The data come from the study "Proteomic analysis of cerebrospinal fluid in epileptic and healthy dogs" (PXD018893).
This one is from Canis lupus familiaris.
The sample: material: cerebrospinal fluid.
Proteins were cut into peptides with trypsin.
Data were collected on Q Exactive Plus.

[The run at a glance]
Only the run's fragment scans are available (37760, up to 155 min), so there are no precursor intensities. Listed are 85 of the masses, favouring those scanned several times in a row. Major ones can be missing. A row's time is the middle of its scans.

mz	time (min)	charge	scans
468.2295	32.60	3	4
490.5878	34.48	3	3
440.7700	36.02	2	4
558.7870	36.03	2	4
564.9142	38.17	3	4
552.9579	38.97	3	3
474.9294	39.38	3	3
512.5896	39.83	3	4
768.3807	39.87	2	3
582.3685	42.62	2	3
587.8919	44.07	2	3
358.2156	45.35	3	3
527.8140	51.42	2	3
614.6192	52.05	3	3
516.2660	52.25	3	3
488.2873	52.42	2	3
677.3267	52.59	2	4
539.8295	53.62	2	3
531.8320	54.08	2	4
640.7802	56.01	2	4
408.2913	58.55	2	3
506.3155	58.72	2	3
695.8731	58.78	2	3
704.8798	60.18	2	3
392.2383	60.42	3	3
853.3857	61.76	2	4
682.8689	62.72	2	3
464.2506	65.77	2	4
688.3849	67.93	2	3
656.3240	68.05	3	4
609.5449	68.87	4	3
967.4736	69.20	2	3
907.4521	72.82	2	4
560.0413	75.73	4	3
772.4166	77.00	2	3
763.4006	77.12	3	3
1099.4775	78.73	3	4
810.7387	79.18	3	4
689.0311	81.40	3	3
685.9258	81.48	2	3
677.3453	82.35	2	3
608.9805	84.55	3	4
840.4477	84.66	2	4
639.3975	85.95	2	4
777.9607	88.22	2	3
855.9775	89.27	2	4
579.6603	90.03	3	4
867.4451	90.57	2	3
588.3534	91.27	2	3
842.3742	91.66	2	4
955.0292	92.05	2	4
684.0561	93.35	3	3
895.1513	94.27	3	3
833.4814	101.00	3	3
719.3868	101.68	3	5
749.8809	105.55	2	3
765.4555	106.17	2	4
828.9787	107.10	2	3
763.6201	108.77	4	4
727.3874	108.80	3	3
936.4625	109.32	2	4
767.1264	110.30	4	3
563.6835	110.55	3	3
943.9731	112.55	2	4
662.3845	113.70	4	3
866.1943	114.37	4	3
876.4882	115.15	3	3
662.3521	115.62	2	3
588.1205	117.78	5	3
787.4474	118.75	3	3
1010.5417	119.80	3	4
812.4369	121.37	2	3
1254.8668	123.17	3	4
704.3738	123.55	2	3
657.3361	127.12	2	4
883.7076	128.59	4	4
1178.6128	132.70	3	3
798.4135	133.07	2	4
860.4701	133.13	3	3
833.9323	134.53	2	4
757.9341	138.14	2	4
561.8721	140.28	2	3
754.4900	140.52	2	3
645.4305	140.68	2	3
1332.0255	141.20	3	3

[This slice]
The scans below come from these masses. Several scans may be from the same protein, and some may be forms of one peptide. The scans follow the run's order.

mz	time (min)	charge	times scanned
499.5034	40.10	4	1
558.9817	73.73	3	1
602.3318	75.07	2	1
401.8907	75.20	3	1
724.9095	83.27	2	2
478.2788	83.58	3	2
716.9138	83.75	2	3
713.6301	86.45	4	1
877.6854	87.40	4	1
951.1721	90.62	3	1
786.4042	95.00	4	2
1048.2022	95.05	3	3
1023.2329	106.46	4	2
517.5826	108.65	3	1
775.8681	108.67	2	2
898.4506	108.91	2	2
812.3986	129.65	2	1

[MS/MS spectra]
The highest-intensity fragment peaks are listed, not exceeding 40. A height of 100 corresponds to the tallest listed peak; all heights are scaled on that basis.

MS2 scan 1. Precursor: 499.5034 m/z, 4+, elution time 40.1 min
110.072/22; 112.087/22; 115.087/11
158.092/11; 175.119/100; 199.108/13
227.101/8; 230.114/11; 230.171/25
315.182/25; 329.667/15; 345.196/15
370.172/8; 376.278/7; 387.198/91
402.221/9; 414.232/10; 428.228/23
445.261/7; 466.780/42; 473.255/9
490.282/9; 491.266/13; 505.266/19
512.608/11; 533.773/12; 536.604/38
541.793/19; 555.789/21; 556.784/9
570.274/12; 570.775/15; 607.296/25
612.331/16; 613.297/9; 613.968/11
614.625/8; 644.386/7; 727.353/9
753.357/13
Labelled peaks:
175.119	y1 +R
387.198	y3 +PD
329.667	y5²⁺ +RD
570.274	y10²⁺
345.196	b1 +[TMT6plex]-D
402.221	b2 +G
473.255	b3 +A
315.182	b4²⁺ +R
428.228	b6²⁺ +PE
505.266	b8²⁺ +PG
555.789	b9²⁺ +T
536.604	b13³⁺
607.296	b15³⁺ +PD
158.092	y1-NH3
370.172	y3-NH3
612.331	b4-NH3
445.261	a3
199.108	int(TP)
227.101	int(PE)
112.087	imm R-NH3
230.171	intact tag
570.775	y10²⁺ isotope
Call: [TMT6plex]-DGARPEPGTPERDPDR picked at isotope +1 (confidence 0.99)
Source protein: VPS10 domain-containing receptor SorCS1 (SORCS1, A0A8I3S672)

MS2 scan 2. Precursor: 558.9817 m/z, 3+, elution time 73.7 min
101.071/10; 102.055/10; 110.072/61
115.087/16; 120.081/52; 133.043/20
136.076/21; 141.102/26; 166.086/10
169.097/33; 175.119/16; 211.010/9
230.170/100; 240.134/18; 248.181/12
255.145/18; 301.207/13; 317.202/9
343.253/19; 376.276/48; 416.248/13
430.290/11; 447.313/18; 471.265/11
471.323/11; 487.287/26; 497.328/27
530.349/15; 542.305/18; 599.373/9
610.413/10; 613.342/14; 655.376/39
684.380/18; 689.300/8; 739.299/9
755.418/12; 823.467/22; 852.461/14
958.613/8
Labelled peaks:
175.119	y1 +R
471.265	y5
542.305	y6 +A
613.342	y7 +A
684.380	y8 +A
755.418	y9 +A
852.461	y10 +P
416.248	b1 +[TMT6plex]-W
487.287	b2 +A
655.376	b4 +PA
823.467	b6 +PA
255.145	y2-NH3
240.134	int(APA)
230.170	intact tag
Call: [TMT6plex]-WAPAPAPAAAAGAAPR (confidence 0.99)
Source protein: VPS10 domain-containing receptor SorCS1 (SORCS1, A0A8I3S672)

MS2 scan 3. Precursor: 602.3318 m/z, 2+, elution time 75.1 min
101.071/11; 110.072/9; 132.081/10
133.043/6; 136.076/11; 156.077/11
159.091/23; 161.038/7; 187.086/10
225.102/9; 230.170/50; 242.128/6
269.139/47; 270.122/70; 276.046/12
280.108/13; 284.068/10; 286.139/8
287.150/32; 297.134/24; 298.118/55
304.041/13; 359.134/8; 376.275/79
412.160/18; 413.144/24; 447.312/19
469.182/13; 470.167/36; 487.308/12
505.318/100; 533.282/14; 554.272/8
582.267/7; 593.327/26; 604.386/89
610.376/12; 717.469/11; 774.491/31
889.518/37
Labelled peaks:
376.275	y1 +K[TMT6plex]
505.318	y2 +E
604.386	y3 +V
717.469	y4 +L
774.491	y5 +G
889.518	y6 +D
487.308	y2-H2O
297.134	b2-H2O
298.118	b2-NH3
412.160	b3-H2O
413.144	b3-NH3
469.182	b4-H2O
470.167	b4-NH3
582.267	b5-H2O
101.071	a1
287.150	a2
593.327	precursor-H2O²⁺
286.139	int(DGL)
359.134	int(WDG)
159.091	imm W
230.170	intact tag
Call: QWDGLVEK[TMT6plex] (confidence 0.99)
Source protein: Apolipoprotein E (APOE, P18649)

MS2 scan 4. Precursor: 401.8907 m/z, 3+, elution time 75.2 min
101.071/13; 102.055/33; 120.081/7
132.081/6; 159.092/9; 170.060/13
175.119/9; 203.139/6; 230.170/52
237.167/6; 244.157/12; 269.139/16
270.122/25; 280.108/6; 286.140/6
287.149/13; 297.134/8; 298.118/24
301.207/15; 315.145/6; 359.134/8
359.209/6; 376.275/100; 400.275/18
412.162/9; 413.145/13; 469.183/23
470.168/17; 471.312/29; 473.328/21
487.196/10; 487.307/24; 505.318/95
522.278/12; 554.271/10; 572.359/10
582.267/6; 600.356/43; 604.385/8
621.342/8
Same neutral mass as scan 3, at another charge and at about the same time. The peaks in common include that scan's y1, y2 and y3.
Labelled peaks:
376.275	y1 +K[TMT6plex]
505.318	y2 +E
604.385	y3 +V
315.145	b2 +QW
487.196	b4 +DG
487.307	y2-H2O
244.157	y2-H2O²⁺
297.134	b2-H2O
298.118	b2-NH3
412.162	b3-H2O
413.145	b3-NH3
469.183	b4-H2O
470.168	b4-NH3
582.267	b5-H2O
101.071	a1
287.149	a2
286.140	int(DGL)
359.134	int(WDG)
102.055	imm E
159.092	imm W
230.170	intact tag
Call: QWDGLVEK[TMT6plex] (confidence 0.99)
Source protein: Apolipoprotein E (APOE, P18649)

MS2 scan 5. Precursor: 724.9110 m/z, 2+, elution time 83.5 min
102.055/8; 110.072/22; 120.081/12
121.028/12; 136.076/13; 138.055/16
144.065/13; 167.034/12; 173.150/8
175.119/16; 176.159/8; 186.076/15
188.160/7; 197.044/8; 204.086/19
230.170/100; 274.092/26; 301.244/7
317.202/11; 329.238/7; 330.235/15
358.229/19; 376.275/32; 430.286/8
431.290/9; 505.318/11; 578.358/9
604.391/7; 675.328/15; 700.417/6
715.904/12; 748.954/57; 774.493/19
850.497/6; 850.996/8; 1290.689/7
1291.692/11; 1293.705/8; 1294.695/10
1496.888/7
Against scan 4, the neutral mass is about 245.16 Da heavier. The peaks in common include scan 4's y1, y2 and y3.
Labelled peaks:
376.275	y1 +K[TMT6plex]
505.318	y2 +E
604.391	y3 +V
774.493	y5 +GL
358.229	b1 +[TMT6plex]-Q
675.328	b3 +W[Oxidation]D
330.235	a1
715.904	precursor-H2O²⁺
102.055	imm E
230.170	intact tag
Call: [TMT6plex]-QW[Oxidation]DGLVEK[TMT6plex] (confidence 0.75)
Source protein: Apolipoprotein E (APOE, P18649), if the peptide is right

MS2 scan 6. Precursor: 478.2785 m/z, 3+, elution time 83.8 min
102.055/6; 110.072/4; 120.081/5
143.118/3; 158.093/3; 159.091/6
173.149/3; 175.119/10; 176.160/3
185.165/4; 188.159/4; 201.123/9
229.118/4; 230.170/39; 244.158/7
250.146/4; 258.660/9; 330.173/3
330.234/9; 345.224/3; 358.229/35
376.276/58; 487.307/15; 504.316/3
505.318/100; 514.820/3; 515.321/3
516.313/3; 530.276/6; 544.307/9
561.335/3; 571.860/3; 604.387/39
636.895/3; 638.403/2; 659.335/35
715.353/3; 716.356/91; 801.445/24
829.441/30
Compared with scan 4, the neutral mass is about 229.16 Da heavier. The peaks in common include that scan's y1, y2 and y3. Shifted by that mass: that scan's b2 to 544.307, b4 to 716.356.
Labelled peaks:
376.276	y1 +K[TMT6plex]
505.318	y2 +E
604.387	y3 +V
358.229	b1 +[TMT6plex]-Q
544.307	b2 +W
659.335	b3 +D
716.356	b4 +G
829.441	b5 +L
487.307	y2-H2O
244.158	y2-H2O²⁺
330.234	a1
516.313	a2
801.445	a5
201.123	int(VE-CO)
229.118	int(VE)
102.055	imm E
159.091	imm W
230.170	intact tag
Call: [TMT6plex]-QWDGLVEK[TMT6plex] (confidence 0.99)
Source protein: Apolipoprotein E (APOE, P18649)

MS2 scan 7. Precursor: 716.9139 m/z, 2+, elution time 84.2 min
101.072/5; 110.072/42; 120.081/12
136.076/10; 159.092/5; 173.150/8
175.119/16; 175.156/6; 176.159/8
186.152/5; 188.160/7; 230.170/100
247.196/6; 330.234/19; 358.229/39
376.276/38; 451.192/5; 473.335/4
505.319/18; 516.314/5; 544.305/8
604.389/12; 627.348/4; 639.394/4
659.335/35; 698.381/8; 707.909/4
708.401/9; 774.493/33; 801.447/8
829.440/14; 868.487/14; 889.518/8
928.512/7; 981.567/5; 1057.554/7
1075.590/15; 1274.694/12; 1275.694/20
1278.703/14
Same neutral mass as scan 6, at another charge and at about the same time. Recurring here: scan 6's b1, b2, b3, b5, y1, y2 and y3.
Labelled peaks:
376.276	y1 +K[TMT6plex]
505.319	y2 +E
604.389	y3 +V
774.493	y5 +GL
889.518	y6 +D
1075.590	y7 +W
358.229	b1 +[TMT6plex]-Q
544.305	b2 +W
659.335	b3 +D
829.440	b5 +GL
928.512	b6 +V
1057.554	b7 +E
330.234	a1
516.314	a2
801.447	a5
707.909	precursor-H2O²⁺
708.401	precursor-NH3²⁺
101.072	imm Q
159.092	imm W
230.170	intact tag
Call: [TMT6plex]-QWDGLVEK[TMT6plex] (confidence 0.99)
Source protein: Apolipoprotein E (APOE, P18649)

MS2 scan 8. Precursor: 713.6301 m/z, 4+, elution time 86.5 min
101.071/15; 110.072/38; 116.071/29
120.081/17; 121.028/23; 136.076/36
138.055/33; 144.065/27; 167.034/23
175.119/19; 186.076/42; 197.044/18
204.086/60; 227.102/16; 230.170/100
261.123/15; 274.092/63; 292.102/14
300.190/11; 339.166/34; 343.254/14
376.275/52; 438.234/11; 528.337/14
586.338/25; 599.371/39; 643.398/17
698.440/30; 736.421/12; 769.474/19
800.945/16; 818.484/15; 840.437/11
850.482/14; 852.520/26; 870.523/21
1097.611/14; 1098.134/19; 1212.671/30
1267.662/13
Labelled peaks:
116.071	y1 +P
1212.671	y9
528.337	b3 +[TMT6plex]-VQA
599.371	b4 +A
698.440	b5 +V
769.474	b6 +A
870.523	b7 +T
227.102	y2-H2O
1097.611	y8-H2O
852.520	b7-H2O
138.055	oxonium HexNAc fragment
144.065	oxonium HexNAc fragment
186.076	oxonium HexNAc-H2O
204.086	oxonium HexNAc
274.092	oxonium NeuAc-H2O
292.102	oxonium NeuAc
1098.134	Y0²⁺
643.398	int(PTSK[TMT6plex])
101.071	imm Q
230.170	intact tag
Call: [TMT6plex]-VQAAVATIPTSK[TMT6plex]PVEEP plus O-linked sugar of composition HexNAc1Hex1NeuAc1 (+656.228 Da), site not determined (confidence 0.90)
Source protein: Apolipoprotein E (APOE, P18649)

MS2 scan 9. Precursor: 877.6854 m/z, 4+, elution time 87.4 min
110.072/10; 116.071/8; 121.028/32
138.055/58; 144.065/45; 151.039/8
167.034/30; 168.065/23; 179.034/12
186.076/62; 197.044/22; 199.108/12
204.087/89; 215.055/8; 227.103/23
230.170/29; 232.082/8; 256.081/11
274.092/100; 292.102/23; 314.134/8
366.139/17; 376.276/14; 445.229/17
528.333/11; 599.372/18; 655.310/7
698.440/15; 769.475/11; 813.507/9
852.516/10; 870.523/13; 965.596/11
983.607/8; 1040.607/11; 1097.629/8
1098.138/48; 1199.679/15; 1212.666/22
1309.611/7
Labelled peaks:
116.071	y1 +P
1212.666	y9
528.333	b3 +[TMT6plex]-VQA
599.372	b4 +A
698.440	b5 +V
769.475	b6 +A
870.523	b7 +T
983.607	b8 +I
813.507	b12²⁺
1040.607	b16²⁺
227.103	y2-H2O
852.516	b7-H2O
965.596	b8-H2O
138.055	oxonium HexNAc fragment
144.065	oxonium HexNAc fragment
168.065	oxonium HexNAc-2H2O
186.076	oxonium HexNAc-H2O
204.087	oxonium HexNAc
274.092	oxonium NeuAc-H2O
292.102	oxonium NeuAc
366.139	oxonium HexHexNAc
1098.138	Y0²⁺
1199.679	Y1²⁺
199.108	int(PT)
230.170	intact tag
Call: [TMT6plex]-VQAAVATIPTSK[TMT6plex]PVEEP plus O-linked sugar of composition HexNAc2Hex2NeuAc2 (+1312.455 Da), site not determined (confidence 0.90)
Source protein: Apolipoprotein E (APOE, P18649)

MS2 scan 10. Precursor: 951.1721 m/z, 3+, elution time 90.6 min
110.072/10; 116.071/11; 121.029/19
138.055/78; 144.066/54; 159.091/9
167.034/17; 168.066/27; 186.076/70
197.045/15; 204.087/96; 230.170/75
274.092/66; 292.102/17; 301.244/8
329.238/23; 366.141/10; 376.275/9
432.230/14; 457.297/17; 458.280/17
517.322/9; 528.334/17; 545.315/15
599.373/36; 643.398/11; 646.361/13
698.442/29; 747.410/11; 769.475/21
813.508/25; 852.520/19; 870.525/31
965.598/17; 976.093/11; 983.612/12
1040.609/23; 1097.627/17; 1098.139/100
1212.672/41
Labelled peaks:
116.071	y1 +P
1212.672	y9
329.238	b1 +[TMT6plex]-V
457.297	b2 +Q
528.334	b3 +A
599.373	b4 +A
698.442	b5 +V
769.475	b6 +A
870.525	b7 +T
983.612	b8 +I
813.508	b12²⁺
976.093	b15²⁺ +PVE
1040.609	b16²⁺ +E
852.520	b7-H2O
965.598	b8-H2O
301.244	a1
138.055	oxonium HexNAc fragment
144.066	oxonium HexNAc fragment
168.066	oxonium HexNAc-2H2O
186.076	oxonium HexNAc-H2O
204.087	oxonium HexNAc
274.092	oxonium NeuAc-H2O
292.102	oxonium NeuAc
366.141	oxonium HexHexNAc
1098.139	Y0²⁺
643.398	int(PTSK[TMT6plex])
230.170	intact tag
Call: [TMT6plex]-VQAAVATIPTSK[TMT6plex]PVEEP and O-linked sugar of composition HexNAc1Hex1NeuAc1 (+656.228 Da), position not fixed by the fragments (confidence 0.90)
Source protein: Apolipoprotein E (APOE, P18649)

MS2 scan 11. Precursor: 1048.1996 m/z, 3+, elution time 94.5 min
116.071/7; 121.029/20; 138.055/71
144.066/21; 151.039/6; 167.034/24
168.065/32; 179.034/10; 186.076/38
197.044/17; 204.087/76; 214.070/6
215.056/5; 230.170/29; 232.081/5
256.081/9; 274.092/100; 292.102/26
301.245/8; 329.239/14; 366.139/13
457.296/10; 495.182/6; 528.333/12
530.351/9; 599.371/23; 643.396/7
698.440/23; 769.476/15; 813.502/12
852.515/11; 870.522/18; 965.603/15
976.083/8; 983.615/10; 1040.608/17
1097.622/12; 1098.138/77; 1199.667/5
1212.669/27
Labelled peaks:
116.071	y1 +P
1212.669	y9
329.239	b1 +[TMT6plex]-V
457.296	b2 +Q
528.333	b3 +A
599.371	b4 +A
698.440	b5 +V
769.476	b6 +A
870.522	b7 +T
983.615	b8 +I
813.502	b12²⁺
976.083	b15²⁺ +PVE
1040.608	b16²⁺ +E
852.515	b7-H2O
965.603	b8-H2O
301.245	a1
138.055	oxonium HexNAc fragment
144.066	oxonium HexNAc fragment
168.065	oxonium HexNAc-2H2O
186.076	oxonium HexNAc-H2O
204.087	oxonium HexNAc
274.092	oxonium NeuAc-H2O
292.102	oxonium NeuAc
366.139	oxonium HexHexNAc
1098.138	Y0²⁺
1199.667	Y1²⁺
643.396	int(PTSK[TMT6plex])
230.170	intact tag
Call: [TMT6plex]-VQAAVATIPTSK[TMT6plex]PVEEP, carrying O-linked sugar of composition HexNAc1Hex1NeuAc2 (+947.323 Da) at an undetermined site (confidence 0.90)
Source protein: Apolipoprotein E (APOE, P18649)

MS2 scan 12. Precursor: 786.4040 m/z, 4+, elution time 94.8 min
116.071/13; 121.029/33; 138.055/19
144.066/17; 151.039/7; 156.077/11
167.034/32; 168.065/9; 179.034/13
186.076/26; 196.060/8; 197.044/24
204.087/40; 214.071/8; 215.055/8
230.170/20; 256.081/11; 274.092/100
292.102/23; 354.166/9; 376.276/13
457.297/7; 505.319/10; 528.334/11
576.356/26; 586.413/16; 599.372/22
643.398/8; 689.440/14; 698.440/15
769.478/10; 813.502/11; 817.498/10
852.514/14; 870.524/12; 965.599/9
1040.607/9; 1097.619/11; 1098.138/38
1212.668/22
Labelled peaks:
116.071	y1 +P
1212.668	y9
457.297	b2 +[TMT6plex]-VQ
528.334	b3 +A
599.372	b4 +A
698.440	b5 +V
769.478	b6 +A
870.524	b7 +T
813.502	b12²⁺
1040.607	b16²⁺
852.514	b7-H2O
965.599	b8-H2O
138.055	oxonium HexNAc fragment
144.066	oxonium HexNAc fragment
168.065	oxonium HexNAc-2H2O
186.076	oxonium HexNAc-H2O
204.087	oxonium HexNAc
274.092	oxonium NeuAc-H2O
292.102	oxonium NeuAc
1098.138	Y0²⁺
643.398	int(PTSK[TMT6plex])
230.170	intact tag
Call: [TMT6plex]-VQAAVATIPTSK[TMT6plex]PVEEP and O-linked sugar of composition HexNAc1Hex1NeuAc2 (+947.323 Da), position not fixed by the fragments (confidence 0.90)
Source protein: Apolipoprotein E (APOE, P18649)

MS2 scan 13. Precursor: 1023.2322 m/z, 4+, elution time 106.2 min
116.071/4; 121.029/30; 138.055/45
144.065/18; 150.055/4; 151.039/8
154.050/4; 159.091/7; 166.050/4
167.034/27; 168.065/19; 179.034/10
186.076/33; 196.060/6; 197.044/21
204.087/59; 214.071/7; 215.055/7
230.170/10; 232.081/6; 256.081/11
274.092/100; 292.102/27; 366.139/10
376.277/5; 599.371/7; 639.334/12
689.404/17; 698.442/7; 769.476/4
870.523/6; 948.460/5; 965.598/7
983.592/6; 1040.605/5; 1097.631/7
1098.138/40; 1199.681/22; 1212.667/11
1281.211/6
Labelled peaks: no assignments
Call: no reliable match

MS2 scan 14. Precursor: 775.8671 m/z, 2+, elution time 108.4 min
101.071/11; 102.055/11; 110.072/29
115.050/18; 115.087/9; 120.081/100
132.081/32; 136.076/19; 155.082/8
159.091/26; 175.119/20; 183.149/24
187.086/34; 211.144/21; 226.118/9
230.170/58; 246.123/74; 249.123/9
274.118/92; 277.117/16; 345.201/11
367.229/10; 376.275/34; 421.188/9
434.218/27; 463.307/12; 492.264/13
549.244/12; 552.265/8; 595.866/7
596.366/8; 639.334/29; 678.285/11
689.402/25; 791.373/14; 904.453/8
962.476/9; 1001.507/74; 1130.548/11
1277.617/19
Labelled peaks:
175.119	y1 +R
434.218	y3 +MQ
549.244	y4 +D
678.285	y5 +E
791.373	y6 +L
904.453	y7 +L
1001.507	y8 +P
1130.548	y9 +E
1277.617	y10 +F
274.118	b2 +SW
421.188	b3 +F
246.123	a2
183.149	int(PL-CO)
211.144	int(PL)
249.123	int(FE-CO)
277.117	int(FE)
101.071	imm Q
102.055	imm E
120.081	imm F
159.091	imm W
Call: SWFEPLLEDMQR (confidence 0.99)
Source protein: Apolipoprotein E (APOE, P18649)

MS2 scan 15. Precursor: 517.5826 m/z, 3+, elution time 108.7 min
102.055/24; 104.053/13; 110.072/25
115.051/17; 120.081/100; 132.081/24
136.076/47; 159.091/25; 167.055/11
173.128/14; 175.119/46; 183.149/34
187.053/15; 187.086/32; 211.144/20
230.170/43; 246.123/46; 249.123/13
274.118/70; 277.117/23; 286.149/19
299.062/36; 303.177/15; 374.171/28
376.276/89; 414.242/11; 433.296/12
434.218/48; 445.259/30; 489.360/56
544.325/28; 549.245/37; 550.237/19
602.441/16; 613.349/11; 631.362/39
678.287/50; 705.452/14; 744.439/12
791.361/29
Same neutral mass as scan 14, in a different charge state and at about the same time. The peaks in common include that scan's b2, y1, y3, y4 and y5.
Labelled peaks:
175.119	y1 +R
303.177	y2 +Q
434.218	y3 +M
549.245	y4 +D
678.287	y5 +E
274.118	b2 +SW
286.149	y2-NH3
246.123	a2
183.149	int(PL-CO)
211.144	int(PL)
249.123	int(FE-CO)
277.117	int(FE)
374.171	int(FEP)
102.055	imm E
104.053	imm M
120.081	imm F
159.091	imm W
Call: SWFEPLLEDMQR (confidence 0.99)
Source protein: Apolipoprotein E (APOE, P18649)

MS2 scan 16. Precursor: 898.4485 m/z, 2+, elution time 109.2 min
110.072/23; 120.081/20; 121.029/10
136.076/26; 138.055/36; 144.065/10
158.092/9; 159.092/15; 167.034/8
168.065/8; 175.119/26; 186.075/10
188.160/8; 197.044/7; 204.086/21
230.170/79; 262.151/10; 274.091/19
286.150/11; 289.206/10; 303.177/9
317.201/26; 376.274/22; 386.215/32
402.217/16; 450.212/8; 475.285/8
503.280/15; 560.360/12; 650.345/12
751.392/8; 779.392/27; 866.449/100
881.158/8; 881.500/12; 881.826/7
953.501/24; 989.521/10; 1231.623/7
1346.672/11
Labelled peaks:
175.119	y1 +R
303.177	y2 +Q
450.212	y3 +M[Oxidation]
317.201	b1 +[TMT6plex]-S
503.280	b2 +W
650.345	b3 +F
779.392	b4 +E
989.521	b6 +PL
1346.672	b9 +LED
158.092	y1-NH3
286.150	y2-NH3
386.215	y3-CH4SO
953.501	y8-CH4SO
289.206	a1
475.285	a2
751.392	a4
866.449	precursor-CH4SO²⁺
120.081	imm F
159.092	imm W
230.170	intact tag
Call: [TMT6plex]-SWFEPLLEDM[Oxidation]QR (confidence 0.99)
Source protein: Apolipoprotein E (APOE, P18649)

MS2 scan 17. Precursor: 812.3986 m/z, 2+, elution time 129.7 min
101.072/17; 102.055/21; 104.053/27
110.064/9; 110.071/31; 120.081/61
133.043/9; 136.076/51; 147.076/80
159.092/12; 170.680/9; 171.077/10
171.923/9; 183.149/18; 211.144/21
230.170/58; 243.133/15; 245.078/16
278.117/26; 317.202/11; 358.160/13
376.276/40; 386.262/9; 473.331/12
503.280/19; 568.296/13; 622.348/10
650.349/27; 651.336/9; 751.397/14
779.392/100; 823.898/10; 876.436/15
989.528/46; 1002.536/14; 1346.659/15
Relative to scan 16, this peptide measures about 172.10 Da lighter. The peaks in common include that scan's b1, b2, b3, b4 and b6. Moved by the same mass: scan 16's y3 to 278.117 (y2 here).
Labelled peaks:
147.076	y1 +Q
278.117	y2 +M
317.202	b1 +[TMT6plex]-S
503.280	b2 +W
650.349	b3 +F
779.392	b4 +E
876.436	b5 +P
989.528	b6 +L
622.348	a3
751.397	a4
183.149	int(PL-CO)
211.144	int(PL)
243.133	int(LE)
245.078	int(ED)
358.160	int(LED)
568.296	int(PLLED)
101.072	imm Q
102.055	imm E
104.053	imm M
120.081	imm F
159.092	imm W
230.170	intact tag
Call: [TMT6plex]-SWFEPLLEDMQ (confidence 0.99)
Source protein: Apolipoprotein E (APOE, P18649)

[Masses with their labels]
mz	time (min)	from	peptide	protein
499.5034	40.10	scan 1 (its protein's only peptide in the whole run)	[TMT6plex]-DGARPEPGTPERDPDR picked at isotope +1	SORCS1 (rests on one peptide)
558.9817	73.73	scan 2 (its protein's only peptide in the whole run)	[TMT6plex]-WAPAPAPAAAAGAAPR	SORCS1 (rests on one peptide)
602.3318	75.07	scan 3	QWDGLVEK[TMT6plex]	APOE
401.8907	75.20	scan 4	QWDGLVEK[TMT6plex]	APOE
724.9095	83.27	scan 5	[TMT6plex]-QW[Oxidation]DGLVEK[TMT6plex] (uncertain)	APOE, if the peptide is right
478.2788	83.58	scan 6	[TMT6plex]-QWDGLVEK[TMT6plex]	APOE
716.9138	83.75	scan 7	[TMT6plex]-QWDGLVEK[TMT6plex]	APOE
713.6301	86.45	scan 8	[TMT6plex]-VQAAVATIPTSK[TMT6plex]PVEEP with O-linked sugar of composition HexNAc1Hex1NeuAc1 (+656.228 Da) (unlocalised)	APOE
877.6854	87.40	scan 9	[TMT6plex]-VQAAVATIPTSK[TMT6plex]PVEEP with O-linked sugar of composition HexNAc2Hex2NeuAc2 (+1312.455 Da) (unlocalised)	APOE
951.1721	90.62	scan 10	[TMT6plex]-VQAAVATIPTSK[TMT6plex]PVEEP, carrying O-linked sugar of composition HexNAc1Hex1NeuAc1 (+656.228 Da) at an undetermined site	APOE
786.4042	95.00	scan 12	[TMT6plex]-VQAAVATIPTSK[TMT6plex]PVEEP with O-linked sugar of composition HexNAc1Hex1NeuAc2 (+947.323 Da); the site is not settled	APOE
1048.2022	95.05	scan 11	[TMT6plex]-VQAAVATIPTSK[TMT6plex]PVEEP + O-linked sugar of composition HexNAc1Hex1NeuAc2 (+947.323 Da) (site open)	APOE
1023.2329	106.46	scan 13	unknown	-
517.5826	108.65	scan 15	SWFEPLLEDMQR	APOE
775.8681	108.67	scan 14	SWFEPLLEDMQR	APOE
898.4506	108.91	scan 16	[TMT6plex]-SWFEPLLEDM[Oxidation]QR	APOE
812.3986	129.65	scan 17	[TMT6plex]-SWFEPLLEDMQ	APOE

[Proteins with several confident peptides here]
- Scans 1 and 2: 2 peptides of VPS10 domain-containing receptor SorCS1 (SORCS1, A0A8I3S672). These scans cover residues 49-64 and 138-153 of its 1187 residues.
- Scans 3, 4, 6, 7, 8, 9, 10, 11, 12, 14, 15, 16 and 17: 4 peptides of Apolipoprotein E (APOE, P18649). These scans cover residues 287-323 of its 323 residues. Scan 5 may belong here too.